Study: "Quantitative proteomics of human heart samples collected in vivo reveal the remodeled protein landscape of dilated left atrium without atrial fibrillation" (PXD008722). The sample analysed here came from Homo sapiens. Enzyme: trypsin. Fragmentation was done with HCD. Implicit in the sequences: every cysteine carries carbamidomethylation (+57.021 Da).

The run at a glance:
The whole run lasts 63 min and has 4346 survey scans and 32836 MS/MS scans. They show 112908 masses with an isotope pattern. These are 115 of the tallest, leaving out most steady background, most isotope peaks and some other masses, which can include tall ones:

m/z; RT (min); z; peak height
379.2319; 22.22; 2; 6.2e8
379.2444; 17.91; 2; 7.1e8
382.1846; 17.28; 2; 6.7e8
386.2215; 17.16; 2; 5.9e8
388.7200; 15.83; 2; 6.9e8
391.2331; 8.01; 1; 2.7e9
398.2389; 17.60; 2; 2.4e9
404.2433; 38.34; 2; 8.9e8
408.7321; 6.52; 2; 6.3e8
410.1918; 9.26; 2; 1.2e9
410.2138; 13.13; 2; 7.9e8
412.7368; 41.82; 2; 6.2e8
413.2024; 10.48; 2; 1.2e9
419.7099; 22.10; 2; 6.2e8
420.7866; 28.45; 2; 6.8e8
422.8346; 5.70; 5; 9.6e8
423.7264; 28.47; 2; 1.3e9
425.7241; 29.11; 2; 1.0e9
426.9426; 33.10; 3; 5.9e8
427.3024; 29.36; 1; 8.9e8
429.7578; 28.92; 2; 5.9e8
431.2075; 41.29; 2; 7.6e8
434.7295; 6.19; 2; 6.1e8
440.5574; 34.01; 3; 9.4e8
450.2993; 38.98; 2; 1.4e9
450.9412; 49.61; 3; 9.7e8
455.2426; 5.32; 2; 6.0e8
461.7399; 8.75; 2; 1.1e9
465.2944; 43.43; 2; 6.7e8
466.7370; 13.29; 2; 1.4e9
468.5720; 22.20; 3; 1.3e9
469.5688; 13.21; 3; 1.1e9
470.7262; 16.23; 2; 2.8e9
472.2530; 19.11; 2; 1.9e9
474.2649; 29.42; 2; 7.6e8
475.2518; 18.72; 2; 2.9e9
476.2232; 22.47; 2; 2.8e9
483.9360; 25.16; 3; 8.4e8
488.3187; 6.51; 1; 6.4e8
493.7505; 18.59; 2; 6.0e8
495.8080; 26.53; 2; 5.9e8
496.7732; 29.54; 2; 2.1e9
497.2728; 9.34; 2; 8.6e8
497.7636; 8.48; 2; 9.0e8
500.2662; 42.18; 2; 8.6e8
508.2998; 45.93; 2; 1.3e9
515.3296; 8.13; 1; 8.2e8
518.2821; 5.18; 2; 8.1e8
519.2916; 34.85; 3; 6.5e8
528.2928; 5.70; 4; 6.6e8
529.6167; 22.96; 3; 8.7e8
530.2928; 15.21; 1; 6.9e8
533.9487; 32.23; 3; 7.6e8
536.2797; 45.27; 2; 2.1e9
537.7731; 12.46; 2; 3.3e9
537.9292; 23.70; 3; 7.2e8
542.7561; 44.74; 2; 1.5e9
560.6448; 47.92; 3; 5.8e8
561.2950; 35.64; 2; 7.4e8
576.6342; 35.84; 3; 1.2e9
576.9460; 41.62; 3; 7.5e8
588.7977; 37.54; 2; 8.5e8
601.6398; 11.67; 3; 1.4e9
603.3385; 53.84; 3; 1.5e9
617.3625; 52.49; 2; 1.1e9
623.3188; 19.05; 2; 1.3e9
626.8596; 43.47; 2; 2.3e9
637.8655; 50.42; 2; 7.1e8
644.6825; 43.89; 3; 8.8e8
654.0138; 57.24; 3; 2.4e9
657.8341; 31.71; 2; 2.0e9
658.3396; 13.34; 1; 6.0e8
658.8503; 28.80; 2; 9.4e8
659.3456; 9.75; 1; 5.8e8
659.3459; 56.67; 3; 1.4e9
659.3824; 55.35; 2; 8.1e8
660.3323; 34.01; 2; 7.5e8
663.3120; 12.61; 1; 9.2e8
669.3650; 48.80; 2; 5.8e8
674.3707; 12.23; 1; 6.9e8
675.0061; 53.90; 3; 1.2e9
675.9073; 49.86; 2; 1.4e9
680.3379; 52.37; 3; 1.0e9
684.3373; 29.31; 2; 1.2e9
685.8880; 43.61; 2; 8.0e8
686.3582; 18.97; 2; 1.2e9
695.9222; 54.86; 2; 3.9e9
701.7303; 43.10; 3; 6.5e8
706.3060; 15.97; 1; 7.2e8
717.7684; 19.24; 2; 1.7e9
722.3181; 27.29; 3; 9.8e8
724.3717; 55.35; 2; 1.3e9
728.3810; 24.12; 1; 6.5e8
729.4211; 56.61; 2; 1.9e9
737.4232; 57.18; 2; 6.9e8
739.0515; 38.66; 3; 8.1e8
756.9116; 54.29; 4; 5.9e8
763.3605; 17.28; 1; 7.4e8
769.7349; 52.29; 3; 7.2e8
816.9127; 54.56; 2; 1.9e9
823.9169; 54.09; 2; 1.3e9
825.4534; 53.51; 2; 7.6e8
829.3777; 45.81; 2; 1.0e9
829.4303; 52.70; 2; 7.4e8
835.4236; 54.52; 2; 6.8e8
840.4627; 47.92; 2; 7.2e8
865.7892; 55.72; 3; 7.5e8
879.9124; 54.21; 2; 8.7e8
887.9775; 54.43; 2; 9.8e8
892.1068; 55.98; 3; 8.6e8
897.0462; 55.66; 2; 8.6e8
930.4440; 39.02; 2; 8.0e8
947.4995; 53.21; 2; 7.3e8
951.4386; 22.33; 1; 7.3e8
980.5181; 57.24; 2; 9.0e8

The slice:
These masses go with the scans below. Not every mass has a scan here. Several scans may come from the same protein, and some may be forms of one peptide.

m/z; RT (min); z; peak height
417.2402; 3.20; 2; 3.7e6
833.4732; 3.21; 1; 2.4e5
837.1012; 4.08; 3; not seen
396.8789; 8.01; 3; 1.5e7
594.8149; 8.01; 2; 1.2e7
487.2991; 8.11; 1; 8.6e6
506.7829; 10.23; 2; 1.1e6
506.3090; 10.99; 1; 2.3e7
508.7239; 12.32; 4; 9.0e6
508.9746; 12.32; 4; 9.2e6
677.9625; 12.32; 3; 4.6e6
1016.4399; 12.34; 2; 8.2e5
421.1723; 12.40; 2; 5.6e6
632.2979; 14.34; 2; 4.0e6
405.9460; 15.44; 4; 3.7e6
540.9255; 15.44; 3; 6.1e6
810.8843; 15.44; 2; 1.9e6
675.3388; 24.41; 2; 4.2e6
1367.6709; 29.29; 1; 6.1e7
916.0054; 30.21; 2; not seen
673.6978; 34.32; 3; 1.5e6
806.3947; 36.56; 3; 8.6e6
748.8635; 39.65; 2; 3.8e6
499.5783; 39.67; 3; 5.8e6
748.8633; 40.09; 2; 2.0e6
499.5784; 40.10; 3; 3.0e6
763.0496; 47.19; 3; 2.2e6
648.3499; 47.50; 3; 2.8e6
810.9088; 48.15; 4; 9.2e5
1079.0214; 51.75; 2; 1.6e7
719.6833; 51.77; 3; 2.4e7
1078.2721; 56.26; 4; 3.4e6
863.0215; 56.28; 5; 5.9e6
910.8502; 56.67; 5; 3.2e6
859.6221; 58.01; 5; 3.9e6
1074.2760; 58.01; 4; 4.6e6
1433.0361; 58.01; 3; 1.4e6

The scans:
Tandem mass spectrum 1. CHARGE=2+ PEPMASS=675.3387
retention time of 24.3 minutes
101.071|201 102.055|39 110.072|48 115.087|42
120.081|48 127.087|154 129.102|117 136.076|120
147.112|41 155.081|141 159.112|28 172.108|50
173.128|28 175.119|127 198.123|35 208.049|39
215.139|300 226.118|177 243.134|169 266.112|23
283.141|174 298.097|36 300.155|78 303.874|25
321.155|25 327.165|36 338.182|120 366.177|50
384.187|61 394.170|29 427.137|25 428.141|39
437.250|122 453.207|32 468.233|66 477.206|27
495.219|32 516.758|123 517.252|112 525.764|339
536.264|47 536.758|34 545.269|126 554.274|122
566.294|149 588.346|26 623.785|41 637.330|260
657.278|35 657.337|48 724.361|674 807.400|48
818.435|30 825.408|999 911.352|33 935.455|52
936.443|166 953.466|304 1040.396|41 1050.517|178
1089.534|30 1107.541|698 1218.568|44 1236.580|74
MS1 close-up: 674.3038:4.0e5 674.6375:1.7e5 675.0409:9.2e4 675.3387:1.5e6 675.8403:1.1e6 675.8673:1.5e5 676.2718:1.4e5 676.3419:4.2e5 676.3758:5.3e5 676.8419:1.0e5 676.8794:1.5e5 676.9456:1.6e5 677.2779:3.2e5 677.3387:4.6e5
Peak assignments:
175.12 y(1) +R
338.18 y(2) +Y
437.25 y(3) +V
566.29 y(4) +E
637.33 y(5) +A
724.36 y(6) +S
825.41 y(7) +T
953.47 y(8) +Q
1050.52 y(9) +P
525.76 y(9)++
1107.54 y(10) +G
554.27 y(10)++
1236.58 y(11) +Q[Deamidated]
243.13 b(2) +LQ[Deamidated]
300.16 b(3) +G
321.16 y(2)-NH3
807.40 y(7)-H2O
935.46 y(8)-H2O
936.44 y(8)-NH3
468.23 y(8)-H2O++
516.76 y(9)-H2O++
517.25 y(9)-NH3++
1089.53 y(10)-H2O
545.27 y(10)-H2O++
1218.57 y(11)-H2O
215.14 a(2)
127.09 GP-CO internal
155.08 GP internal
198.12 PQ-CO internal
226.12 PQ internal
283.14 GPQ internal
327.17 PQT internal
384.19 GPQT internal
101.07 immonium Q
102.06 immonium E
136.08 immonium Y
Peptide call: LQ[Deamidated]GPQTSAEVYR
How sure: 0.99
Protein: Glycerol-3-phosphate dehydrogenase 1-like protein (GPD1L, Q8N335)

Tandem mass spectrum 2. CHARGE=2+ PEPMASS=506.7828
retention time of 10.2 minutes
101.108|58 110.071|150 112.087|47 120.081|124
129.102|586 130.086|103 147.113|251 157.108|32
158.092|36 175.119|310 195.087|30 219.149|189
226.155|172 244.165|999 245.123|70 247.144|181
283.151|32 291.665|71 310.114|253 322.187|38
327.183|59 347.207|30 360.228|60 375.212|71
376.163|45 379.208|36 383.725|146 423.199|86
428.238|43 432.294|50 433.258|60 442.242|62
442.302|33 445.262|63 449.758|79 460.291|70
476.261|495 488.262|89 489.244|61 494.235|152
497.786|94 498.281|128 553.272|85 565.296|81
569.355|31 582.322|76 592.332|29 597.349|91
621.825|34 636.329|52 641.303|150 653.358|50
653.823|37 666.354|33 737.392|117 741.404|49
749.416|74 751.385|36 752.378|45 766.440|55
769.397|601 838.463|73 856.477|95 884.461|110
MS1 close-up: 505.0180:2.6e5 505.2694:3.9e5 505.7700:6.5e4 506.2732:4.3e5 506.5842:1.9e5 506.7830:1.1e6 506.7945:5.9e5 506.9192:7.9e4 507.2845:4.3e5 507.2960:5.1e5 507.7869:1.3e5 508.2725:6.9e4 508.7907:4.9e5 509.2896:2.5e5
Peak assignments:
147.11 y(1) +K
244.17 y(2) +P
553.27 y(5) +HGD
666.35 y(6) +I
737.39 y(7) +A
884.46 y(8) +F
347.21 b(3) +KFA
460.29 b(4) +I
597.35 b(5) +H
769.40 b(7) +GD
129.10 y(1)-H2O
130.09 y(1)-NH3
226.16 y(2)-H2O
751.39 b(7)-H2O
752.38 b(7)-NH3
101.11 a(1)
432.29 a(4)
569.36 a(5)
741.40 a(7)
310.11 HGD internal
322.19 AIH internal
379.21 AIHG internal
423.20 IHGD internal
110.07 immonium H
120.08 immonium F
Peptide call: KFAIHGDPK
How sure: 0.99
Protein: Tubulin polymerization-promoting protein family member 3 (TPPP3, Q9BW30)

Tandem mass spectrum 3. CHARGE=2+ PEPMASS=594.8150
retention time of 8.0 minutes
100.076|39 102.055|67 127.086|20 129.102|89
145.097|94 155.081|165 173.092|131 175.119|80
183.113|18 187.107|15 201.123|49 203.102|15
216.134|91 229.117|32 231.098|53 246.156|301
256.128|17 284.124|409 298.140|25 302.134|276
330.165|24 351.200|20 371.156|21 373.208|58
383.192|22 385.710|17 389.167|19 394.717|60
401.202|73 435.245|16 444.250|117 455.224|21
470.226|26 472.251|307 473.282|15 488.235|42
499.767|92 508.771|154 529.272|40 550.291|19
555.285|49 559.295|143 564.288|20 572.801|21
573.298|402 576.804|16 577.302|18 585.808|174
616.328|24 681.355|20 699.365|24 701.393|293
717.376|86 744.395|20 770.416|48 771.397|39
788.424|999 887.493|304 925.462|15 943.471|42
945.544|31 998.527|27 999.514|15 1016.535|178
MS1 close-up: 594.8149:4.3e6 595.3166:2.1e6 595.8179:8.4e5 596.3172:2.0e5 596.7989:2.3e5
Peak assignments:
175.12 y(1) +R
246.16 y(2) +A
472.25 y(4) +PE
573.30 y(5) +T
701.39 y(6) +K
351.20 y(6)++
788.42 y(7) +S
394.72 y(7)++
887.49 y(8) +V
444.25 y(8)++
1016.54 y(9) +E
508.77 y(9)++
559.30 y(10)++ +T
173.09 b(2) +AT
302.13 b(3) +E
401.20 b(4) +V
488.24 b(5) +S
616.33 b(6) +K
717.38 b(7) +T
943.47 b(9) +PE
455.22 y(4)-NH3
555.29 y(5)-H2O
770.42 y(7)-H2O
771.40 y(7)-NH3
385.71 y(7)-H2O++
435.25 y(8)-H2O++
998.53 y(9)-H2O
999.51 y(9)-NH3
499.77 y(9)-H2O++
550.29 y(10)-H2O++
155.08 b(2)-H2O
284.12 b(3)-H2O
383.19 b(4)-H2O
470.23 b(5)-H2O
699.37 b(7)-H2O
925.46 b(9)-H2O
145.10 a(2)
373.21 a(4)
585.81 precursor-H2O++
187.11 VS internal
201.12 EV-CO internal
203.10 TE-CO internal
216.13 SK internal
229.12 EV internal
231.10 TE internal
298.14 PEA internal
330.17 TEV internal
102.06 immonium E
Peptide call: ATEVSKTPEAR
How sure: 0.99
Protein: Melanoma-associated antigen D2 (MAGED2, Q9UNF1)

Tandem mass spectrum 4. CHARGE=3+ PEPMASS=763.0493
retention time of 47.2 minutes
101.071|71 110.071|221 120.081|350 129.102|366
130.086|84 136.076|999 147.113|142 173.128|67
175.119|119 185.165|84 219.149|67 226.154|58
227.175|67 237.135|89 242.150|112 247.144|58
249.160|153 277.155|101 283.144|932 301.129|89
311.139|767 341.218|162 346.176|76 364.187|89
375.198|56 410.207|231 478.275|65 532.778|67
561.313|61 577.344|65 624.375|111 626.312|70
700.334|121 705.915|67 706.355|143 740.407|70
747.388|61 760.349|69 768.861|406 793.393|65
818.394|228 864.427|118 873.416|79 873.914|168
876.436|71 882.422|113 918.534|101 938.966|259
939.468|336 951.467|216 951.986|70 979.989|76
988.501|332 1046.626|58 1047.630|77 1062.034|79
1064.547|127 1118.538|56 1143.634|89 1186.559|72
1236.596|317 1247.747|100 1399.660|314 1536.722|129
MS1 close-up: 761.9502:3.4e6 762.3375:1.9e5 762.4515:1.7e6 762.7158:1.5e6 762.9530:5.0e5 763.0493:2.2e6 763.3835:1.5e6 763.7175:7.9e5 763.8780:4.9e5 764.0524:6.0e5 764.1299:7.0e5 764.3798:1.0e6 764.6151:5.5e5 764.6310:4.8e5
Peak assignments:
147.11 y(1) +K
375.20 y(3) +NN
793.39 y(6) +FRD
864.43 y(7) +A
951.47 y(8) +S
1064.55 y(9) +I
532.78 y(9)++
1236.60 y(11) +GD
1399.66 y(12) +Y
700.33 y(12)++
1536.72 y(13) +H
768.86 y(13)++
818.39 y(14)++ +V
882.42 y(15)++ +Q
938.97 y(16)++ +L
626.31 y(16)+++
988.50 y(17)++ +V
1062.03 y(18)++ +F
311.14 b(2) +YF
410.21 b(3) +V
129.10 y(1)-H2O
130.09 y(1)-NH3
760.35 y(13)-NH3++
873.42 y(15)-H2O++
873.91 y(15)-NH3++
979.99 y(17)-NH3++
283.14 a(2)
219.15 FV-CO internal
237.14 VH internal
242.15 LQ internal
247.14 FV internal
301.13 HY internal
341.22 VLQ internal
478.28 LQVH internal
101.07 immonium Q
110.07 immonium H
120.08 immonium F
136.08 immonium Y
939.47 y(16)++ M+1
Peptide call: YFVLQVHYGDISAFRDNNK selected as M+1
How sure: 0.99
Protein: Peptidyl-glycine alpha-amidating monooxygenase (PAM, P19021)

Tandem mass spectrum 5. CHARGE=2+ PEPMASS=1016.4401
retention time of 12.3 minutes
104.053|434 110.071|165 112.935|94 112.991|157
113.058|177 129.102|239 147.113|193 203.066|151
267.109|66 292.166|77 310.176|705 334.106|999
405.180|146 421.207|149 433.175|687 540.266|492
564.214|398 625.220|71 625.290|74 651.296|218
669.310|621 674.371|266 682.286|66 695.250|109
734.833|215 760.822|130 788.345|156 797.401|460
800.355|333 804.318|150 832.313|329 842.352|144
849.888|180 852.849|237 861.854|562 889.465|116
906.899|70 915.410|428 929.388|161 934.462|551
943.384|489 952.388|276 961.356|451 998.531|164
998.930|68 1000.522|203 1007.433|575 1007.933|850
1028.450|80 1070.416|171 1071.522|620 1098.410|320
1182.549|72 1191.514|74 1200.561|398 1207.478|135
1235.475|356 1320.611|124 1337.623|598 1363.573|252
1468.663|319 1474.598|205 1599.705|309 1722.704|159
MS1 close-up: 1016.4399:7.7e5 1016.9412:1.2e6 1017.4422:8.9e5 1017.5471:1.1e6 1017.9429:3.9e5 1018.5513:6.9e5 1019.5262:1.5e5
Peak assignments:
147.11 y(1) +K
310.18 y(2) +Y
540.27 y(4) +TE
669.31 y(5) +E
797.40 y(6) +K
934.46 y(7) +H
1071.52 y(8) +H
1200.56 y(9) +E
1337.62 y(10) +H
1468.66 y(11) +M
734.83 y(11)++
1599.71 y(12) +M
800.36 y(12)++
849.89 y(13)++ +V
915.41 y(14)++ +M
203.07 b(2) +SD
334.11 b(3) +M
433.18 b(4) +V
564.21 b(5) +M
695.25 b(6) +M
832.31 b(7) +H
961.36 b(8) +E
1098.41 b(9) +H
1235.48 b(10) +H
1363.57 b(11) +K
682.29 b(11)++
1722.70 b(14) +ETE
861.85 b(14)++
943.38 b(15)++ +Y
129.10 y(1)-H2O
292.17 y(2)-H2O
421.21 y(3)-H2O
651.30 y(5)-H2O
1182.55 y(9)-H2O
906.90 y(14)-NH3++
1474.60 b(12)-H2O
852.85 b(14)-H2O++
405.18 a(4)
804.32 a(7)
1070.42 a(9)
1207.48 a(10)
1007.43 precursor-H2O++
1007.93 precursor-NH3++
267.11 HE internal
104.05 immonium M
110.07 immonium H
Peptide call: SDMVMMHEHHKETEYK
How sure: 0.99
Protein: Peptidyl-glycine alpha-amidating monooxygenase (PAM, P19021)

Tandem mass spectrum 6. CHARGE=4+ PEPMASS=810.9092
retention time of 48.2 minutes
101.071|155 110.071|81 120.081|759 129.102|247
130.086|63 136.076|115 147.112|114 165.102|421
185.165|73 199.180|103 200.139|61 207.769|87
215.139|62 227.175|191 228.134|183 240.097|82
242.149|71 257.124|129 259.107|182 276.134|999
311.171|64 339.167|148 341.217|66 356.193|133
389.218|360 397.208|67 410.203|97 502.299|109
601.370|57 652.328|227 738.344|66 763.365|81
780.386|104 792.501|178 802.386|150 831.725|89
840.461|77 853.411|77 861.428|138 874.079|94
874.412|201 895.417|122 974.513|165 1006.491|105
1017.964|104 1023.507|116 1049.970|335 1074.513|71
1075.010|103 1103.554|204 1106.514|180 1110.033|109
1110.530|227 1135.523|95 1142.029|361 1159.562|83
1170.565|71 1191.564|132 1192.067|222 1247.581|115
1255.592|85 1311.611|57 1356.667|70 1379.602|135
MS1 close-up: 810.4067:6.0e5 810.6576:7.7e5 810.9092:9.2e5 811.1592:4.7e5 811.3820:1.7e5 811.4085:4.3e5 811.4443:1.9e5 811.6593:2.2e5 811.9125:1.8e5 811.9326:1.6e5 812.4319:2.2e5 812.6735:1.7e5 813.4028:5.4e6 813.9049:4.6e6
Peak assignments:
147.11 y(1) +K
397.21 y(3) +YS
652.33 y(6) +PSA
780.39 y(7) +Q
895.42 y(8) +D
1023.51 y(9) +K
763.37 y(13)++
1049.97 y(18)++
1106.51 y(19)++ +L
1142.03 y(20)++ +A
1191.56 y(21)++ +V
1255.59 y(22)++ +Q
276.13 b(2) +FQ
389.22 b(3) +L
502.30 b(4) +L
601.37 b(5) +V
129.10 y(1)-H2O
130.09 y(1)-NH3
1006.49 y(9)-NH3
1017.96 y(18)-CH4SO++
1074.51 y(19)-CH4SO++
1110.03 y(20)-CH4SO++
1159.56 y(21)-CH4SO++
259.11 b(2)-NH3
840.46 b(7)-NH3
199.18 LL-CO internal
200.14 VQ-CO internal
215.14 TL internal
227.18 LL internal
228.13 VQ internal
242.15 QL internal
257.12 QQ internal
341.22 LVQ internal
356.19 VQQ internal
101.07 immonium Q
110.07 immonium H
120.08 immonium F
136.08 immonium Y
1075.01 y(19)-CH4SO++ M+1
1110.53 y(20)-CH4SO++ M+1
1192.07 y(21)++ M+1
Peptide call: FQLLVQQVALGTM[Oxidation]MHCQTLKDQPSAYSK selected as M+2
How sure: 0.55
Also possible: FQLLVQQVALGTMM[Oxidation]HCQTLKDQPSAYSK selected as M+2 (confidence 0.40)
Protein: Elongation factor Ts, mitochondrial (TSFM, P43897)

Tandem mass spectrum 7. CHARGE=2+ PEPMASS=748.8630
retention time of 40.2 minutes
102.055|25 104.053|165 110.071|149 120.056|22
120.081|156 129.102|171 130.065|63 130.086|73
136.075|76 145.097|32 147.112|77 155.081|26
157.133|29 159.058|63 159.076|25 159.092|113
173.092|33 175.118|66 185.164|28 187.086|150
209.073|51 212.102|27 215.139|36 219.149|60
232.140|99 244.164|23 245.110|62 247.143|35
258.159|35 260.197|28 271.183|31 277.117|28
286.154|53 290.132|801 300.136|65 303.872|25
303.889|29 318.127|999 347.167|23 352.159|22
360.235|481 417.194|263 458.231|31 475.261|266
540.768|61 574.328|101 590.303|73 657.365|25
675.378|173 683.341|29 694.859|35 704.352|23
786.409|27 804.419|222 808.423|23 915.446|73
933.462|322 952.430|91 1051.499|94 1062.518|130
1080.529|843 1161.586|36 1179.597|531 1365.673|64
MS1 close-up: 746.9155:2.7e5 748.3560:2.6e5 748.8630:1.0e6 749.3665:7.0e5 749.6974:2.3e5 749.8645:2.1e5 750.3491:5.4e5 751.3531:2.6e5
Peak assignments:
147.11 y(1) +K
360.24 y(3) +GR
475.26 y(4) +N[Deamidated]
574.33 y(5) +V
675.38 y(6) +T
804.42 y(7) +E
933.46 y(8) +E
1080.53 y(9) +F
540.77 y(9)++
1179.60 y(10) +V
590.30 y(10)++
1365.67 y(11) +W
683.34 y(11)++
318.13 b(2) +MW
417.19 b(3) +V
129.10 y(1)-H2O
130.09 y(1)-NH3
458.23 y(4)-NH3
657.37 y(6)-H2O
786.41 y(7)-H2O
915.45 y(8)-H2O
1062.52 y(9)-H2O
1161.59 y(10)-H2O
290.13 a(2)
219.15 VF-CO internal
247.14 VF internal
258.16 WV-CO internal
277.12 FE internal
286.15 WV internal
102.06 immonium E
104.05 immonium M
120.08 immonium F
159.09 immonium W
Peptide call: MWVFEETVN[Deamidated]GRK
How sure: 0.99
Protein: Glycerol-3-phosphate dehydrogenase 1-like protein (GPD1L, Q8N335)

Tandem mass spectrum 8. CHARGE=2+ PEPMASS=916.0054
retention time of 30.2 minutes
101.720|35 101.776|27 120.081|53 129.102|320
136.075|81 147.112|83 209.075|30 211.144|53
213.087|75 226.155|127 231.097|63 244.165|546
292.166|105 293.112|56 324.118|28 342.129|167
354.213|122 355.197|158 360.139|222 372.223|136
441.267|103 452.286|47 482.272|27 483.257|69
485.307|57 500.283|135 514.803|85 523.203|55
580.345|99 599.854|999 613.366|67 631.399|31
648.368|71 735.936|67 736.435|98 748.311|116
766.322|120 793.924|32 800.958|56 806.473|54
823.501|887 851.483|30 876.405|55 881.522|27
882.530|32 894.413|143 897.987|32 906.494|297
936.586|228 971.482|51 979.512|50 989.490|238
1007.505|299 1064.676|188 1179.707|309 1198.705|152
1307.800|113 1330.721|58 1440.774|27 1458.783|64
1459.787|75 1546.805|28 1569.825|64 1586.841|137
Peak assignments:
147.11 y(1) +K
244.17 y(2) +P
372.22 y(3) +Q
500.28 y(4) +Q
613.37 y(5) +L
823.50 y(7) +PL
936.59 y(8) +I
1064.68 y(9) +K
1179.71 y(10) +D
1307.80 y(11) +K
735.94 y(12)++ +Y
231.10 b(2) +ET
360.14 b(3) +E
523.20 b(4) +Y
766.32 b(6) +KD
894.41 b(7) +K
1007.51 b(8) +I
1330.72 b(11) +PLL
1458.78 b(12) +Q
1586.84 b(13) +Q
793.92 b(13)++
129.10 y(1)-H2O
226.16 y(2)-H2O
354.21 y(3)-H2O
355.20 y(3)-NH3
482.27 y(4)-H2O
483.26 y(4)-NH3
806.47 y(7)-NH3
213.09 b(2)-H2O
342.13 b(3)-H2O
748.31 b(6)-H2O
876.41 b(7)-H2O
989.49 b(8)-H2O
1440.77 b(12)-H2O
1569.83 b(13)-NH3
979.51 a(8)
906.49 precursor-H2O++
211.14 IP internal
292.17 YK internal
293.11 EY internal
452.29 PLLQ internal
485.31 KDKI internal
580.35 PLLQQ internal
136.08 immonium Y
736.44 y(12)++ M+1
1459.79 b(12) M+1
Peptide call: ETEYKDKIPLLQQPK selected as M+1
How sure: 0.99
Protein: Peptidyl-glycine alpha-amidating monooxygenase (PAM, P19021)

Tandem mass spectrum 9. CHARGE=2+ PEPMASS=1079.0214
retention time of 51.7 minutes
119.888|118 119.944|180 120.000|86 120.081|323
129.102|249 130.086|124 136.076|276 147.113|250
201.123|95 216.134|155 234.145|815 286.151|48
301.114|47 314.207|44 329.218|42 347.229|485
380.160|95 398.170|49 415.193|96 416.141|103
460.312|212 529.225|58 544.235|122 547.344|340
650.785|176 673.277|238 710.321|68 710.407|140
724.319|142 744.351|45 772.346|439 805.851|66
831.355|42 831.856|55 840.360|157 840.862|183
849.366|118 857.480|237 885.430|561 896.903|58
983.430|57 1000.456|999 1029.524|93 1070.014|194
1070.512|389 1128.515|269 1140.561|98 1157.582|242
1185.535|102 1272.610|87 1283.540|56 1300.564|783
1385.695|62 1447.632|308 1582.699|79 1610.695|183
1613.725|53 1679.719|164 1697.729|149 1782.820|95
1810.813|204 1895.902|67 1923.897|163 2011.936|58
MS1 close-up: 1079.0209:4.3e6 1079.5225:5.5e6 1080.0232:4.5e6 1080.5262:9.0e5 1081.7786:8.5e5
Peak assignments:
147.11 y(1) +K
234.15 y(2) +S
347.23 y(3) +L
460.31 y(4) +L
547.34 y(5) +S
710.41 y(6) +Y
857.48 y(7) +F
1029.52 y(9) +GD
1157.58 y(10) +Q
1272.61 y(11) +D
1385.70 y(12) +L
286.15 b(2) +RE
415.19 b(3) +E
544.24 b(4) +E
673.28 b(5) +E
772.35 b(6) +V
885.43 b(7) +L
1000.46 b(8) +D
1128.52 b(9) +Q
1185.54 b(10) +G
1300.56 b(11) +D
650.79 b(11)++
1447.63 b(12) +F
724.32 b(12)++
1610.70 b(13) +Y
805.85 b(13)++
1697.73 b(14) +S
849.37 b(14)++
1810.81 b(15) +L
1923.90 b(16) +L
129.10 y(1)-H2O
130.09 y(1)-NH3
216.13 y(2)-H2O
329.22 y(3)-H2O
1140.56 y(10)-NH3
398.17 b(3)-NH3
983.43 b(8)-NH3
1283.54 b(11)-NH3
1679.72 b(14)-H2O
840.36 b(14)-H2O++
840.86 b(14)-NH3++
896.90 b(15)-H2O++
744.35 a(6)
1582.70 a(13)
1782.82 a(15)
1895.90 a(16)
1070.01 precursor-H2O++
1070.51 precursor-NH3++
201.12 SL internal
301.11 DQG internal
314.21 SLL internal
416.14 DQGD internal
120.08 immonium F
136.08 immonium Y
Peptide call: REEEEVLDQGDFYSLLSK
How sure: 0.99
Protein: Peptidyl-glycine alpha-amidating monooxygenase (PAM, P19021)

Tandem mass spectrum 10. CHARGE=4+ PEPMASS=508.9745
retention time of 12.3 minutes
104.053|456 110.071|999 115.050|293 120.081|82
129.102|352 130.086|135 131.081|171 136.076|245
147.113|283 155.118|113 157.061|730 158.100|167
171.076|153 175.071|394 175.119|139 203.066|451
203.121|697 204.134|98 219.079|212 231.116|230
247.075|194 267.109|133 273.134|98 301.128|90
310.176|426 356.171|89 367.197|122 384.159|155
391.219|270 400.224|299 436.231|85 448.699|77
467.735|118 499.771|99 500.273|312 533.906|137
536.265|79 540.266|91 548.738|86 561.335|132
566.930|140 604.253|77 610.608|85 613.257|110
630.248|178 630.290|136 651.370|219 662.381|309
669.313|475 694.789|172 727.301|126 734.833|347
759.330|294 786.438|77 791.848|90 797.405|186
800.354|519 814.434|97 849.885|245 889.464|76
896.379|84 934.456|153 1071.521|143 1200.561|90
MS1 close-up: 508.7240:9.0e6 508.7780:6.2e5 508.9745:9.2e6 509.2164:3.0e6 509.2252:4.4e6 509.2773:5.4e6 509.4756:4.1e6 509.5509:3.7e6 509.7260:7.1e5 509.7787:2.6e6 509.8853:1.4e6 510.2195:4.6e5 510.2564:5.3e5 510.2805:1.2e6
Peak assignments:
147.11 y(1) +K
310.18 y(2) +Y
540.27 y(4) +TE
669.31 y(5) +E
797.41 y(6) +K
934.46 y(7) +H
467.74 y(7)++
1071.52 y(8) +H
536.27 y(8)++
1200.56 y(9) +E
734.83 y(11)++ +MH
800.35 y(12)++ +M
533.91 y(12)+++
849.89 y(13)++ +V
566.93 y(13)+++
610.61 y(14)+++ +M
203.07 b(2) +SD
129.10 y(1)-H2O
130.09 y(1)-NH3
791.85 y(12)-NH3++
175.07 a(2)
203.12 MV-CO internal
219.08 DM-CO internal
231.12 MV internal
247.08 DM internal
267.11 HE internal
104.05 immonium M
110.07 immonium H
136.08 immonium Y
Peptide call: SDMVMMHEHHKETEYK selected as M+1
How sure: 0.99
Protein: Peptidyl-glycine alpha-amidating monooxygenase (PAM, P19021)

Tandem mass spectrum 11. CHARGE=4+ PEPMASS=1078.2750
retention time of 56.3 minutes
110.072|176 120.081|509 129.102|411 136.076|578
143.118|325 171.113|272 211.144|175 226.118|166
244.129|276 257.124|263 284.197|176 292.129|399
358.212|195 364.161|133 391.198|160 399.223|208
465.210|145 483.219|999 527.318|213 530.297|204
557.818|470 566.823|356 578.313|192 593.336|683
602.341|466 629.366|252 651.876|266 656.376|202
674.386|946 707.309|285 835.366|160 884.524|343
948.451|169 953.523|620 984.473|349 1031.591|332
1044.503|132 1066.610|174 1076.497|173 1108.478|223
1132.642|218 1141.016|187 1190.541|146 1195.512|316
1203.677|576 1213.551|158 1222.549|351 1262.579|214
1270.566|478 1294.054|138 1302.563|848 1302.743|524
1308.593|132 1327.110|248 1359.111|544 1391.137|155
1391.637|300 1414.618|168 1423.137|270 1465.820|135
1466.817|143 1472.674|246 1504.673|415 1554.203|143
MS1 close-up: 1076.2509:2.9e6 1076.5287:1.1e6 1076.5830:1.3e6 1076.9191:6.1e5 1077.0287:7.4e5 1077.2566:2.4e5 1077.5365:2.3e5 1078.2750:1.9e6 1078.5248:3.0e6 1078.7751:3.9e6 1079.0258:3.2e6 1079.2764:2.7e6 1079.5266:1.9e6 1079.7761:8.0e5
Peak assignments:
257.12 y(2) +HT
483.22 y(4) +PE
707.31 y(6) +SH
835.37 y(7) +Q
948.45 y(8) +L
1108.48 y(9) +C
1195.51 y(10) +S
1308.59 y(11) +L
1076.50 y(18)++
1141.02 y(19)++ +E
1222.55 y(20)++ +Y
1302.56 y(21)++ +C
1359.11 y(22)++ +I
1423.14 y(23)++ +Q
1504.67 y(24)++ +Y
1554.20 y(25)++ +V
171.11 b(2) +GL
284.20 b(3) +L
399.22 b(4) +D
527.32 b(5) +K
674.39 b(6) +F
884.52 b(8) +PL
1031.59 b(9) +F
1132.64 b(10) +T
566.82 b(10)++
1203.68 b(11) +A
602.34 b(11)++
1302.74 b(12) +V
651.88 b(12)++
1465.82 b(13) +Y
465.21 y(4)-H2O
1391.64 y(12)-CH4SO
1044.50 y(18)-CH4SO++
1213.55 y(20)-H2O++
1270.57 y(21)-CH4SO++
1294.05 y(21)-NH3++
1327.11 y(22)-CH4SO++
1391.14 y(23)-CH4SO++
1414.62 y(23)-NH3++
1472.67 y(24)-CH4SO++
656.38 b(6)-H2O
557.82 b(10)-H2O++
593.34 b(11)-H2O++
143.12 a(2)
211.14 PL internal
244.13 DK internal
292.13 YQ internal
358.21 FPL internal
364.16 HPE internal
391.20 DKF internal
530.30 PLFTA internal
629.37 PLFTAV internal
110.07 immonium H
120.08 immonium F
136.08 immonium Y
1466.82 b(13) M+1
Peptide call: GLLDKFPLFTAVYQICYESRPVQEM[Oxidation]LSCLQSHPEHT
How sure: 0.99
Protein: Glycerol-3-phosphate dehydrogenase 1-like protein (GPD1L, Q8N335)

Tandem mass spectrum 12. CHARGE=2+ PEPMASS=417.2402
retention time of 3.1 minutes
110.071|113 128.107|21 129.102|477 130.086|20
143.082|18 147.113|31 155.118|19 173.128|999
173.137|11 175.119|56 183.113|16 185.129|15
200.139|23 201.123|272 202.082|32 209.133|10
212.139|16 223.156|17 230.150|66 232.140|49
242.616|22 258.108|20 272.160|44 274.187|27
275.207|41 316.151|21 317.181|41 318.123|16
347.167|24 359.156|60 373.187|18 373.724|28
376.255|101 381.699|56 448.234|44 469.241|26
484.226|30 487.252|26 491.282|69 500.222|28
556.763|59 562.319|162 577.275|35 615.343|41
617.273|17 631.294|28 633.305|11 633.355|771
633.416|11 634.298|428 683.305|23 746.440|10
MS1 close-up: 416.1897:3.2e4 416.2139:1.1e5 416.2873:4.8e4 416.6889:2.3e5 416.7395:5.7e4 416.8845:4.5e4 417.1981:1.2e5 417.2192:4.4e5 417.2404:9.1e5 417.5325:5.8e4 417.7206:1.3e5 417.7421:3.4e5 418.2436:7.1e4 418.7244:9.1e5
Peak assignments:
147.11 y(1) +K
275.21 y(2) +K
376.26 y(3) +T
491.28 y(4) +D
562.32 y(5) +A
633.36 y(6) +A
317.18 y(6)++
746.44 y(7) +L
373.72 y(7)++
201.12 b(2) +SL
272.16 b(3) +A
129.10 y(1)-H2O
130.09 y(1)-NH3
615.34 y(6)-H2O
183.11 b(2)-H2O
173.13 a(2)
143.08 AA internal
185.13 LA internal
212.14 TK-H2O internal
230.15 TK internal
258.11 AAD internal
359.16 AADT internal
Peptide call: SLAADTKK
How sure: 0.99
Protein: Melanoma-associated antigen D2 (MAGED2, Q9UNF1)

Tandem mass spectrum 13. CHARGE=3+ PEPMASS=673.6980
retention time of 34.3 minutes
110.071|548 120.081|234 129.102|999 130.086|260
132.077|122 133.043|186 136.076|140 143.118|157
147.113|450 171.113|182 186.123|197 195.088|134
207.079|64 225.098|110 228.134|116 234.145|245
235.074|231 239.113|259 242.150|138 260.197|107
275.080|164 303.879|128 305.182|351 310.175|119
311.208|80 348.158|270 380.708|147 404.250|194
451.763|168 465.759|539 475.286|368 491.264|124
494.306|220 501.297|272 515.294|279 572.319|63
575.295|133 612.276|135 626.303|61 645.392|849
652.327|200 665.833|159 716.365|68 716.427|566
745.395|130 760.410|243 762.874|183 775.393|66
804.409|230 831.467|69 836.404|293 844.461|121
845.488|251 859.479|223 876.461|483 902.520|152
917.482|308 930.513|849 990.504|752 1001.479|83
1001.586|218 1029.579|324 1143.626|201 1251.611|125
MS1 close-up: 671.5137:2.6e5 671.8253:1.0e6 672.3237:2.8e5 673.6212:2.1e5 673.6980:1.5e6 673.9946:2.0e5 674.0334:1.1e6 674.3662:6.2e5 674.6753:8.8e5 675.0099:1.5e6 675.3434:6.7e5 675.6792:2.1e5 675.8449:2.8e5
Peak assignments:
147.11 y(1) +K
234.15 y(2) +S
305.18 y(3) +A
404.25 y(4) +V
475.29 y(5) +A
716.43 y(8) +AGI
876.46 y(9) +C
990.50 y(10) +N
917.48 y(18)++
186.12 b(2) +GK
760.41 b(7)
380.71 b(7)++
859.48 b(8) +V
930.51 b(9) +A
465.76 b(9)++
1029.58 b(10) +V
515.29 b(10)++
1143.63 b(11) +N
572.32 b(11)++
652.33 b(12)++ +C
716.37 b(14)++ +AG
129.10 y(1)-H2O
130.09 y(1)-NH3
902.52 a(9)
1001.59 a(10)
143.12 VA-CO internal
171.11 VA internal
242.15 AGI internal
275.08 NC internal
120.08 immonium F
133.04 immonium C(cam)
Peptide call: GKFGRVDVAVNCAGIAVASK
How sure: 0.99
Protein: 3-hydroxyacyl-CoA dehydrogenase type-2 (HSD17B10, Q99714)

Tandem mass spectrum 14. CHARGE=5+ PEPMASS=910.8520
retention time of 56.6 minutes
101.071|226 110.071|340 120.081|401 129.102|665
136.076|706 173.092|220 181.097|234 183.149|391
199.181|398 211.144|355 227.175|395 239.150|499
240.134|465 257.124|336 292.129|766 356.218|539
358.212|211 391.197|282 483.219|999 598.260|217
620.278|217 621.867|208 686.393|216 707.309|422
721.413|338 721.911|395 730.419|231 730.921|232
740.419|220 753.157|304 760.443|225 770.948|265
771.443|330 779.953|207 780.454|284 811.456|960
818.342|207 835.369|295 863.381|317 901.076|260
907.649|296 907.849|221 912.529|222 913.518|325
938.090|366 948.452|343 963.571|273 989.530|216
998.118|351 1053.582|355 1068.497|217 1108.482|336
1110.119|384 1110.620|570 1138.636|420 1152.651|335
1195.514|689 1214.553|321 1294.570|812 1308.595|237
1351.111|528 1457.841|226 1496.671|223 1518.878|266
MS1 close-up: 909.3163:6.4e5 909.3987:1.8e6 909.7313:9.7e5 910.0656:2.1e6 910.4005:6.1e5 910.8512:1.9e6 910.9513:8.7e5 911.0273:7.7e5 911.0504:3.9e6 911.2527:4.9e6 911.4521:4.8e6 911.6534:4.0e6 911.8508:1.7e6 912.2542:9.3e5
Compared with scan 11, the neutral mass is about 240.15 Da heavier. Shared peaks include scan 11's y(2), y(4), y(6), y(7), y(8), y(9), y(10) and y(11).
Peak assignments:
257.12 y(2) +HT
483.22 y(4) +PE
620.28 y(5) +H
707.31 y(6) +S
835.37 y(7) +Q
948.45 y(8) +L
1108.48 y(9) +C
1195.51 y(10) +S
598.26 y(10)++
1308.60 y(11) +L
1068.50 y(18)++
1214.55 y(20)++ +YE
1294.57 y(21)++ +C
863.38 y(21)+++
1351.11 y(22)++ +I
901.08 y(22)+++
1496.67 y(24)++ +YQ
998.12 y(24)+++
730.42 b(13)++
779.95 b(14)++ +V
818.34 y(7)-NH3
239.15 b(2)-H2O
240.13 b(2)-NH3
120.08 b(2)-H2O++
912.53 b(8)-H2O
913.52 b(8)-NH3
686.39 b(12)-NH3++
721.41 b(13)-H2O++
721.91 b(13)-NH3++
770.95 b(14)-H2O++
771.44 b(14)-NH3++
101.07 a(1)
173.09 TA internal
183.15 PL-CO internal
199.18 LL-CO internal
211.14 PL internal
227.18 LL internal
292.13 YQ internal
358.21 FPL internal
391.20 DKF internal
110.07 immonium H
136.08 immonium Y
730.92 b(13)++ M+1
780.45 b(14)++ M+1
Peptide call: QKGLLDKFPLFTAVYQICYESRPVQEMLSCLQSHPEHT
How sure: 0.90
Protein: Glycerol-3-phosphate dehydrogenase 1-like protein (GPD1L, Q8N335)

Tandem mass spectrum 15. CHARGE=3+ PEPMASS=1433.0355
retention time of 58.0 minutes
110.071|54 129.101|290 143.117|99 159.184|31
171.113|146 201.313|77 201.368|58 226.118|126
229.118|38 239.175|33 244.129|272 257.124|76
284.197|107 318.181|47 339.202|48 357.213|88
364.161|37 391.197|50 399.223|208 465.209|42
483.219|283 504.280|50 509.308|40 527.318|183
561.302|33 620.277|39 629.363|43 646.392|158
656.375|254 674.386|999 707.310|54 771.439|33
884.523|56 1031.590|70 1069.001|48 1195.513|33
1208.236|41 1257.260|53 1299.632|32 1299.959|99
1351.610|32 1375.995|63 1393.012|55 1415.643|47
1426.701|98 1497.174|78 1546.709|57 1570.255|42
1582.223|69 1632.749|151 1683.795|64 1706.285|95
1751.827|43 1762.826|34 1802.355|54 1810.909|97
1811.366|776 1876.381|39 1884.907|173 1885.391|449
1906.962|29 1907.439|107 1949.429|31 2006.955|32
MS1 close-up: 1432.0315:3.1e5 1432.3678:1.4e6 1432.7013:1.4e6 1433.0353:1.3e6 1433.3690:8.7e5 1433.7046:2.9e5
Peak assignments:
257.12 y(2) +HT
483.22 y(4) +PE
620.28 y(5) +H
707.31 y(6) +S
1195.51 y(10)
1069.00 y(18)++
1351.61 y(22)++
1415.64 y(23)++ +Q
1497.17 y(24)++ +Y
1546.71 y(25)++ +V
1582.22 y(26)++ +A
1632.75 y(27)++ +T
1706.29 y(28)++ +F
1762.83 y(29)++ +L
1811.37 y(30)++ +P
1884.91 y(31)++ +F
171.11 b(2) +GL
284.20 b(3) +L
399.22 b(4) +D
527.32 b(5) +K
674.39 b(6) +F
771.44 b(7) +P
884.52 b(8) +L
1031.59 b(9) +F
465.21 y(4)-H2O
1802.36 y(30)-H2O++
1876.38 y(31)-NH3++
509.31 b(5)-H2O
656.38 b(6)-H2O
143.12 a(2)
646.39 a(6)
1426.70 precursor-NH3+++
229.12 LD internal
244.13 DK internal
357.21 LDK internal
364.16 HPE internal
391.20 DKF internal
504.28 LDKF internal
629.36 PLFTAV internal
110.07 immonium H
Peptide call: GLLDKFPLFTAVYQICYESRPVQ[Deamidated]EMLSCLQSHPEHT selected as M+2
How sure: 0.75
Also possible: GLLDKFPLFTAVYQ[Deamidated]ICYESRPVQEMLSCLQSHPEHT selected as M+2 (confidence 0.05); GLLDKFPLFTAVYQICYESRPVQEMLSCLQ[Deamidated]SHPEHT selected as M+2 (confidence 0.05)
Protein: Glycerol-3-phosphate dehydrogenase 1-like protein (GPD1L, Q8N335)

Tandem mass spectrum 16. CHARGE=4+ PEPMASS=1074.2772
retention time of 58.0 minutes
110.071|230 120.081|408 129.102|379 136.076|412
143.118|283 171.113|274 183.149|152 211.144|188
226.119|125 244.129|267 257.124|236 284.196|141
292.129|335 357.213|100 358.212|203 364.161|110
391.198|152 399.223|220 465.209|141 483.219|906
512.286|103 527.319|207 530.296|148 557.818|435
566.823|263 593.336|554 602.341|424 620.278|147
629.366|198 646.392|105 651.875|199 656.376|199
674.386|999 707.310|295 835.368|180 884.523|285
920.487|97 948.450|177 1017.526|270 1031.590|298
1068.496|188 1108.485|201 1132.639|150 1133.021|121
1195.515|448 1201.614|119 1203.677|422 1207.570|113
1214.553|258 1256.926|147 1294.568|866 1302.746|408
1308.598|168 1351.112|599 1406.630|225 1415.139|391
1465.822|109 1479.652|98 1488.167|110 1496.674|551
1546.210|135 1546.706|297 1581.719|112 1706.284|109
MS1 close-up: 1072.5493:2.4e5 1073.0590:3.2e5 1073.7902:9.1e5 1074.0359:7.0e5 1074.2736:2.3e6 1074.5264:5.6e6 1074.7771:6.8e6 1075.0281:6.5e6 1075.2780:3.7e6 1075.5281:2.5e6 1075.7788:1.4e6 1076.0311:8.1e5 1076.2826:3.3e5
Relative to scan 11, this peptide measures about 15.99 Da lighter. The peaks in common include scan 11's y(2), y(4), y(6), y(7), y(8), y(9), y(10) and y(11). Shifted by that mass, divided by the ion's charge: that scan's y(18)++ to 1068.50, y(19)++ to 1133.02, y(20)++ to 1214.55, y(21)++ to 1294.57, y(22)++ to 1351.11.
Peak assignments:
257.12 y(2) +HT
483.22 y(4) +PE
620.28 y(5) +H
707.31 y(6) +S
835.37 y(7) +Q
948.45 y(8) +L
1108.49 y(9) +C
1195.52 y(10) +S
1308.60 y(11) +L
1068.50 y(18)++
1133.02 y(19)++ +E
1214.55 y(20)++ +Y
1294.57 y(21)++ +C
1351.11 y(22)++ +I
1415.14 y(23)++ +Q
1496.67 y(24)++ +Y
1546.21 y(25)++ +V
1581.72 y(26)++ +A
1207.57 y(30)+++
171.11 b(2) +GL
284.20 b(3) +L
399.22 b(4) +D
527.32 b(5) +K
674.39 b(6) +F
884.52 b(8) +PL
1031.59 b(9) +F
1132.64 b(10) +T
566.82 b(10)++
1203.68 b(11) +A
602.34 b(11)++
1302.75 b(12) +V
651.88 b(12)++
1201.61 b(20)++
465.21 y(4)-H2O
1406.63 y(23)-NH3++
1488.17 y(24)-NH3++
656.38 b(6)-H2O
557.82 b(10)-H2O++
593.34 b(11)-H2O++
143.12 a(2)
646.39 a(6)
183.15 PL-CO internal
211.14 PL internal
244.13 DK internal
292.13 YQ internal
357.21 LDK internal
358.21 FPL internal
364.16 HPE internal
391.20 DKF internal
530.30 PLFTA internal
629.37 PLFTAV internal
110.07 immonium H
120.08 immonium F
136.08 immonium Y
1546.71 y(25)++ M+1
Peptide call: GLLDKFPLFTAVYQICYESRPVQEMLSCLQSHPEHT
How sure: 0.99
Protein: Glycerol-3-phosphate dehydrogenase 1-like protein (GPD1L, Q8N335)

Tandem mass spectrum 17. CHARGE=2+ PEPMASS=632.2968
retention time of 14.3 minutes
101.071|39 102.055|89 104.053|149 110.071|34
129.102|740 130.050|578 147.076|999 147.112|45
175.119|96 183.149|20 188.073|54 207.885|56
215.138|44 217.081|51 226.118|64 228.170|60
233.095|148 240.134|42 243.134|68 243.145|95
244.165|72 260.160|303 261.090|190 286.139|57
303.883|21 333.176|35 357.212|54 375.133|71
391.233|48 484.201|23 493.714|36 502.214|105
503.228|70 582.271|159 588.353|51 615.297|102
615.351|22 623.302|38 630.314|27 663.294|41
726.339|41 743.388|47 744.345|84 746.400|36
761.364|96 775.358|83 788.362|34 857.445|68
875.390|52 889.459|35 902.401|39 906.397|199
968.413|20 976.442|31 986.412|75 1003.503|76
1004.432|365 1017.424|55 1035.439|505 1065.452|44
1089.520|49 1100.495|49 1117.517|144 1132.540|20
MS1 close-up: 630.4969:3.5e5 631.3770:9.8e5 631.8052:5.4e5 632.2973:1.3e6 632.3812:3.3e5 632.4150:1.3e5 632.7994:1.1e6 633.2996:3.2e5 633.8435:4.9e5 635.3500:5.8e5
Peak assignments:
147.08 y(1) +Q
260.16 y(2) +L
761.36 y(7)
889.46 y(8) +K
1003.50 y(9) +N
1132.54 y(10) +E
261.09 b(2) +ME
375.13 b(3) +N
503.23 b(4) +K
788.36 b(7) +PTS
875.39 b(8) +S
1004.43 b(9) +E
1117.52 b(10) +L
130.05 y(1)-NH3
243.13 y(2)-NH3
744.35 y(7)-NH3
582.27 b(5)-H2O
986.41 b(9)-H2O
493.71 b(9)-H2O++
1100.50 b(10)-NH3
233.10 a(2)
976.44 a(9)
1089.52 a(10)
217.08 SE internal
243.15 NK internal
286.14 PTS internal
502.21 PTSSE internal
615.30 PTSSEL internal
101.07 immonium Q
102.06 immonium E
104.05 immonium M
Peptide call: MENKPTSSELQ
How sure: 0.99
Protein: Peptidyl-glycine alpha-amidating monooxygenase (PAM, P19021)

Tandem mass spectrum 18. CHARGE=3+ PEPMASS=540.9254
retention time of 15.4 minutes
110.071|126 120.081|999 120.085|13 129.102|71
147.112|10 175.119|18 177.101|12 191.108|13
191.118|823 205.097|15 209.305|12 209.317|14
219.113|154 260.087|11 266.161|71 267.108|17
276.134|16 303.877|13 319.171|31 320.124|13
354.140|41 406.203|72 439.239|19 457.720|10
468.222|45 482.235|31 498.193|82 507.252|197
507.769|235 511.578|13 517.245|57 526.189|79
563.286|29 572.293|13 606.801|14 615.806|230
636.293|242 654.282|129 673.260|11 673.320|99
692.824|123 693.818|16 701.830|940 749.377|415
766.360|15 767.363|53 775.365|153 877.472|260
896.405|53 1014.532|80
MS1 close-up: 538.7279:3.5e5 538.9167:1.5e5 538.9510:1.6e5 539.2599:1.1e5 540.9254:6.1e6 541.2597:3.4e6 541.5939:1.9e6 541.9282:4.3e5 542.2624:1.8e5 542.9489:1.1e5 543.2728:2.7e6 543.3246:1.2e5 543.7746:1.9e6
Peak assignments:
175.12 y(1) +R
319.17 y(3) +SG
406.20 y(4) +S
507.25 y(5) +T
636.29 y(6) +E
749.38 y(7) +L
877.47 y(8) +K
439.24 y(8)++
1014.53 y(9) +H
507.77 y(9)++
572.29 y(10)++ +E
615.81 y(11)++ +S
673.32 y(12)++ +D
701.83 y(13)++ +G
468.22 y(13)+++
775.37 y(14)++ +F
517.25 y(14)+++
219.11 b(2) +AF
276.13 b(3) +G
563.29 y(10)-H2O++
606.80 y(11)-H2O++
692.82 y(13)-H2O++
766.36 y(14)-H2O++
191.12 a(2)
177.10 FG-CO internal
205.10 FG internal
260.09 GDS internal
266.16 HK internal
267.11 EH internal
320.12 FGD internal
354.14 SEH internal
482.24 SEHK internal
110.07 immonium H
120.08 immonium F
Peptide call: AFGDSEHKLETSSGR
How sure: 0.99
Protein: Peptidyl-glycine alpha-amidating monooxygenase (PAM, P19021)

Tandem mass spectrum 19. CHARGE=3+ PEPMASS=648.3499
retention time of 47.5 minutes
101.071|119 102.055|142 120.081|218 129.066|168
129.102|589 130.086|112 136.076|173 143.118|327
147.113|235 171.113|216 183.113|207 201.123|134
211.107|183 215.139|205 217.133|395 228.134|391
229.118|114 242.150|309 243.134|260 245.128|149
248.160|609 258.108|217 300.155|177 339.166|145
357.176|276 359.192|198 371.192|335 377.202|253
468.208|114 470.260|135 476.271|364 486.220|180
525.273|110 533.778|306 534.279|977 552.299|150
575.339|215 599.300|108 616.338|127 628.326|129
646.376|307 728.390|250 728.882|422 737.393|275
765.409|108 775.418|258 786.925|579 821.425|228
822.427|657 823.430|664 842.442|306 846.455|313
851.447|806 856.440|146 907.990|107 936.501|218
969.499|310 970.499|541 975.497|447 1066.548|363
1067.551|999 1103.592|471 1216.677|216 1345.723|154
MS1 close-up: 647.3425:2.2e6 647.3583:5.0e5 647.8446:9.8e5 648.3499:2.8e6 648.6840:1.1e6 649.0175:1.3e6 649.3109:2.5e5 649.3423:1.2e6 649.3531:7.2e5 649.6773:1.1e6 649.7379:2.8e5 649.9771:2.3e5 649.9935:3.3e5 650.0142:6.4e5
Peak assignments:
147.11 y(1) +K
248.16 y(2) +T
377.20 y(3) +E
476.27 y(4) +V
575.34 y(5) +V
646.38 y(6) +A
775.42 y(7) +E
846.46 y(8) +A
975.50 y(9) +E
1103.59 y(10) +K
552.30 y(10)++
1216.68 y(11) +I
1345.72 y(12) +E
737.39 y(13)++ +Q
786.93 y(14)++ +V
851.45 y(15)++ +E
907.99 y(16)++ +I
936.50 y(17)++ +G
129.07 b(2) +AG
242.15 b(3) +I
371.19 b(4) +E
470.26 b(5) +V
129.10 y(1)-H2O
130.09 y(1)-NH3
359.19 y(3)-H2O
728.39 y(13)-H2O++
728.88 y(13)-NH3++
842.44 y(15)-H2O++
822.43 b(8)-H2O
101.07 a(2)
143.12 GI-CO internal
171.11 GI internal
201.12 EV-CO internal
211.11 EV-H2O internal
215.14 IE-CO internal
228.13 VQ internal
229.12 EV internal
243.13 IE internal
258.11 QE internal
300.16 GIE internal
339.17 EVQ-H2O internal
357.18 EVQ internal
486.22 EVQE internal
102.06 immonium E
823.43 b(8)-H2O M+1
Peptide call: AGIEVQEIKEAEAVVETK
How sure: 0.99
Protein: Peptidyl-glycine alpha-amidating monooxygenase (PAM, P19021)

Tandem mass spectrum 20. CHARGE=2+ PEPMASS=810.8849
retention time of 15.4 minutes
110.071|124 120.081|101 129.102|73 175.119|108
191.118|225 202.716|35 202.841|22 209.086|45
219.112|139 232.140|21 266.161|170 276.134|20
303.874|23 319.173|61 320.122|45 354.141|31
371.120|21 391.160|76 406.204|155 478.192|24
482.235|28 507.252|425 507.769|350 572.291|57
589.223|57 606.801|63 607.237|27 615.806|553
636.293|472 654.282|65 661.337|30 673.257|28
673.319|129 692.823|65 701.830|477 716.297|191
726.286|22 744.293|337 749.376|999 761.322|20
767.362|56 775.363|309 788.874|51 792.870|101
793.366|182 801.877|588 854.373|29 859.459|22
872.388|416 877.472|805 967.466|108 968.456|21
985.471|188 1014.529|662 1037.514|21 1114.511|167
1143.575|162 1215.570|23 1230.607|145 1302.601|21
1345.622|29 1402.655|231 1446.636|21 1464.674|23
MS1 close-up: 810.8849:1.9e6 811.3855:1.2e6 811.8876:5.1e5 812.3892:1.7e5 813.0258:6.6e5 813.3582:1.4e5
Same neutral mass as scan 18, at another charge and at about the same time. Recurring here: that scan's y(8), y(9), y(9)++, y(10)++, y(11)++, y(12)++, y(13)++ and y(14)++.
Peak assignments:
175.12 y(1) +R
232.14 y(2) +G
319.17 y(3) +S
406.20 y(4) +S
507.25 y(5) +T
636.29 y(6) +E
749.38 y(7) +L
877.47 y(8) +K
1014.53 y(9) +H
507.77 y(9)++
1143.58 y(10) +E
572.29 y(10)++
1230.61 y(11) +S
615.81 y(11)++
1345.62 y(12) +D
673.32 y(12)++
1402.66 y(13) +G
701.83 y(13)++
775.36 y(14)++ +F
219.11 b(2) +AF
276.13 b(3) +G
391.16 b(4) +D
478.19 b(5) +S
607.24 b(6) +E
744.29 b(7) +H
872.39 b(8) +K
985.47 b(9) +L
1114.51 b(10) +E
1215.57 b(11) +T
1302.60 b(12) +S
1446.64 b(14) +SG
859.46 y(8)-H2O
606.80 y(11)-H2O++
692.82 y(13)-H2O++
589.22 b(6)-H2O
726.29 b(7)-H2O
854.37 b(8)-H2O
967.47 b(9)-H2O
191.12 a(2)
716.30 a(7)
801.88 precursor-H2O++
266.16 HK internal
320.12 FGD internal
354.14 SEH internal
482.24 SEHK internal
110.07 immonium H
120.08 immonium F
Peptide call: AFGDSEHKLETSSGR
How sure: 0.99
Protein: Peptidyl-glycine alpha-amidating monooxygenase (PAM, P19021)

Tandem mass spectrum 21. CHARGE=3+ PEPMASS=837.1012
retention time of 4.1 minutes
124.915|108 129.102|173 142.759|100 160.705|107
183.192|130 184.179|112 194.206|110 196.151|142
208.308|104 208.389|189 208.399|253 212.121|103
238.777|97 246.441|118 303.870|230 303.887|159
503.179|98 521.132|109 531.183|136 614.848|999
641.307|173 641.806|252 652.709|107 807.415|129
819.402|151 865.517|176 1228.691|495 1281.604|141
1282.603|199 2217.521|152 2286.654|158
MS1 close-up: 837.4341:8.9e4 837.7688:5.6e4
Peak assignments: none made
Peptide call: unidentified

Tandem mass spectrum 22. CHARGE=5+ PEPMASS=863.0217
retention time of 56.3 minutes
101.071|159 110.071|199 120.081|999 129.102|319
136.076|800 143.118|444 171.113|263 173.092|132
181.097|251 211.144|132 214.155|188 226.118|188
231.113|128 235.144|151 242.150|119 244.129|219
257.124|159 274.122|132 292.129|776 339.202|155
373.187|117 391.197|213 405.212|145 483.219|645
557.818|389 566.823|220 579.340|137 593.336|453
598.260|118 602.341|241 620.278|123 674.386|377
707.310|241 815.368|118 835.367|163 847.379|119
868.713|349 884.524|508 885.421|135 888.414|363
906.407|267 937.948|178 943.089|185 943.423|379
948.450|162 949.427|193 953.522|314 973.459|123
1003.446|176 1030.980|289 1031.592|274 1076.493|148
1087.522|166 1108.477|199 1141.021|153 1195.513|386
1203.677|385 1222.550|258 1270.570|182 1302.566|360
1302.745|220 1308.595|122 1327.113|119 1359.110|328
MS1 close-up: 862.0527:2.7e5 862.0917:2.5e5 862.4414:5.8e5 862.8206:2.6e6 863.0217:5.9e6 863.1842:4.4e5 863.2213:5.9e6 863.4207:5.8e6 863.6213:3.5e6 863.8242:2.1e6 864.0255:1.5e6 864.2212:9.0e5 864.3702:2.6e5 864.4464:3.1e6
Peak assignments:
257.12 y(2) +HT
483.22 y(4) +PE
620.28 y(5) +H
707.31 y(6) +S
835.37 y(7) +Q
948.45 y(8) +L
1108.48 y(9) +C
1195.51 y(10) +S
598.26 y(10)++
1308.60 y(11) +L
906.41 y(15)++
1076.49 y(18)++ +SRP
1141.02 y(19)++ +E
1222.55 y(20)++ +Y
815.37 y(20)+++
1302.57 y(21)++ +C
868.71 y(21)+++
1359.11 y(22)++ +I
1003.45 y(24)+++ +YQ
171.11 b(2) +GL
674.39 b(6)
884.52 b(8) +PL
1031.59 b(9) +F
566.82 b(10)++ +T
1203.68 b(11) +A
602.34 b(11)++
1302.75 b(12) +V
1270.57 y(21)-CH4SO++
1327.11 y(22)-CH4SO++
557.82 b(10)-H2O++
593.34 b(11)-H2O++
143.12 a(2)
173.09 TA internal
211.14 PL internal
214.16 QI-CO internal
242.15 QI internal
244.13 DK internal
274.12 IC internal
292.13 YQ internal
391.20 DKF internal
405.21 YQI internal
101.07 immonium Q
110.07 immonium H
120.08 immonium F
136.08 immonium Y
Peptide call: GLLDKFPLFTAVYQICYESRPVQEM[Oxidation]LSCLQSHPEHT selected as M+1
How sure: 0.90
Also possible: GLLDKFPLFTAVYQICYESRP[Oxidation]VQEMLSCLQSHPEHT selected as M+1 (confidence 0.10)
Protein: Glycerol-3-phosphate dehydrogenase 1-like protein (GPD1L, Q8N335)

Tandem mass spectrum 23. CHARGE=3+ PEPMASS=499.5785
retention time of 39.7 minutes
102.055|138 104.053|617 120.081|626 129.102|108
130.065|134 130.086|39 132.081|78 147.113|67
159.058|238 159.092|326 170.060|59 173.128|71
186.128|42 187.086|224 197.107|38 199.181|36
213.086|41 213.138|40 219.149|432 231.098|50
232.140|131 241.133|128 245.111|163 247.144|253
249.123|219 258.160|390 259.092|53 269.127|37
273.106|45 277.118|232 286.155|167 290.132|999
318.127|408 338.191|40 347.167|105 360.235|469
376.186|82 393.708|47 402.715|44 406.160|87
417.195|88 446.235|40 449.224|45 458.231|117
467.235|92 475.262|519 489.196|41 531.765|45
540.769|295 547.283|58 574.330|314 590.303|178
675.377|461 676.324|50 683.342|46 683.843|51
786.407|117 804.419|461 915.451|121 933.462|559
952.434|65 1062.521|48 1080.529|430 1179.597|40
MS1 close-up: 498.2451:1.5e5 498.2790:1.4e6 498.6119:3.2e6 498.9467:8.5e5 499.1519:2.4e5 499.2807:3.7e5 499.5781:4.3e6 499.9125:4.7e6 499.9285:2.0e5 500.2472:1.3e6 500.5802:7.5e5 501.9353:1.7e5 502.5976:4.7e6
Same neutral mass as scan 7, at another charge. Shared peaks include that scan's y(6), y(7), y(8), y(9), y(9)++, y(10), y(10)++ and y(11)++.
Peak assignments:
147.11 y(1) +K
360.24 y(3) +GR
475.26 y(4) +N[Deamidated]
574.33 y(5) +V
675.38 y(6) +T
338.19 y(6)++
804.42 y(7) +E
402.72 y(7)++
933.46 y(8) +E
467.24 y(8)++
1080.53 y(9) +F
540.77 y(9)++
1179.60 y(10) +V
590.30 y(10)++
683.34 y(11)++ +W
318.13 b(2) +MW
417.20 b(3) +V
129.10 y(1)-H2O
130.09 y(1)-NH3
458.23 y(4)-NH3
786.41 y(7)-H2O
393.71 y(7)-H2O++
915.45 y(8)-H2O
1062.52 y(9)-H2O
531.77 y(9)-H2O++
290.13 a(2)
213.09 ET-H2O internal
219.15 VF-CO internal
231.10 ET internal
247.14 VF internal
249.12 FE-CO internal
258.16 WV-CO internal
259.09 EE internal
277.12 FE internal
286.16 WV internal
376.19 VFE internal
406.16 FEE internal
102.06 immonium E
104.05 immonium M
120.08 immonium F
159.09 immonium W
683.84 y(11)++ M+1
Peptide call: MWVFEETVN[Deamidated]GRK
How sure: 0.99
Protein: Glycerol-3-phosphate dehydrogenase 1-like protein (GPD1L, Q8N335)

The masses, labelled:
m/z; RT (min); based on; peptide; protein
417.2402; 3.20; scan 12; SLAADTKK; MAGED2
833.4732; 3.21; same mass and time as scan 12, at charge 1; SLAADTKK; MAGED2
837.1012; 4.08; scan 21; unlabelled; -
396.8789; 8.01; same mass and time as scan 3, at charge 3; ATEVSKTPEAR; MAGED2
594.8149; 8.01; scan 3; ATEVSKTPEAR; MAGED2
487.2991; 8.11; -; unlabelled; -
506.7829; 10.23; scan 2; KFAIHGDPK; TPPP3
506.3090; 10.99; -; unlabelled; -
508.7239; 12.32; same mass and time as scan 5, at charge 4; SDMVMMHEHHKETEYK; PAM
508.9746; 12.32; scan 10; SDMVMMHEHHKETEYK selected as M+1; PAM
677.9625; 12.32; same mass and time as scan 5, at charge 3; SDMVMMHEHHKETEYK; PAM
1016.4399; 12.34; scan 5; SDMVMMHEHHKETEYK; PAM
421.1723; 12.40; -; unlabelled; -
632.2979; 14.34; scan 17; MENKPTSSELQ; PAM
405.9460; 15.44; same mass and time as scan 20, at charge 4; AFGDSEHKLETSSGR; PAM
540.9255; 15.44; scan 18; AFGDSEHKLETSSGR; PAM
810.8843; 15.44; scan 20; AFGDSEHKLETSSGR; PAM
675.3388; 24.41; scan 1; LQ[Deamidated]GPQTSAEVYR; GPD1L
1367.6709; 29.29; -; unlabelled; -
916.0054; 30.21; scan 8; ETEYKDKIPLLQQPK selected as M+1; PAM
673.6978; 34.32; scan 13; GKFGRVDVAVNCAGIAVASK; HSD17B10
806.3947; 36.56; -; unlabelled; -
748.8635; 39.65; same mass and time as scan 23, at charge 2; MWVFEETVN[Deamidated]GRK; GPD1L
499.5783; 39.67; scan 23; MWVFEETVN[Deamidated]GRK; GPD1L
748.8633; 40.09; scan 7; MWVFEETVN[Deamidated]GRK; GPD1L
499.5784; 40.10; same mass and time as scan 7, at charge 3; MWVFEETVN[Deamidated]GRK; GPD1L
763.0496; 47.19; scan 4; YFVLQVHYGDISAFRDNNK selected as M+1; PAM
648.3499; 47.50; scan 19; AGIEVQEIKEAEAVVETK; PAM
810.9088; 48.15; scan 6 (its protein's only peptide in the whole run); FQLLVQQVALGTM[Oxidation]MHCQTLKDQPSAYSK selected as M+2 (site uncertain); TSFM (rests on one peptide)
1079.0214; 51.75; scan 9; REEEEVLDQGDFYSLLSK; PAM
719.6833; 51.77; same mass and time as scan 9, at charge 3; REEEEVLDQGDFYSLLSK; PAM
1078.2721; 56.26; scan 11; GLLDKFPLFTAVYQICYESRPVQEM[Oxidation]LSCLQSHPEHT; GPD1L
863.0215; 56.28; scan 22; GLLDKFPLFTAVYQICYESRPVQEM[Oxidation]LSCLQSHPEHT selected as M+1 (site uncertain); GPD1L
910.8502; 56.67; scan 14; QKGLLDKFPLFTAVYQICYESRPVQEMLSCLQSHPEHT; GPD1L
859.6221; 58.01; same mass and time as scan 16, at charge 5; GLLDKFPLFTAVYQICYESRPVQEMLSCLQSHPEHT; GPD1L
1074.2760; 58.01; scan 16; GLLDKFPLFTAVYQICYESRPVQEMLSCLQSHPEHT; GPD1L
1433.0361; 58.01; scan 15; GLLDKFPLFTAVYQICYESRPVQ[Deamidated]EMLSCLQSHPEHT selected as M+2 (uncertain); GPD1L

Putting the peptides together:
- Scans 1, 7, 11, 14, 15, 16, 22 and 23: 4 peptides of Glycerol-3-phosphate dehydrogenase 1-like protein (GPD1L, Q8N335). These scans cover residues 40-51, 299-310 and 314-351 of its 351 residues.
- Scans 3 and 12: 2 peptides of Melanoma-associated antigen D2 (MAGED2, Q9UNF1). These scans cover residues 66-76 and 101-108 of its 606 residues.
- Scans 4, 5, 8, 9, 10, 17, 18, 19 and 20: 7 peptides of Peptidyl-glycine alpha-amidating monooxygenase (PAM, P19021). These scans cover residues 161-179, 353-396, 820-848 and 894-908 of its 973 residues.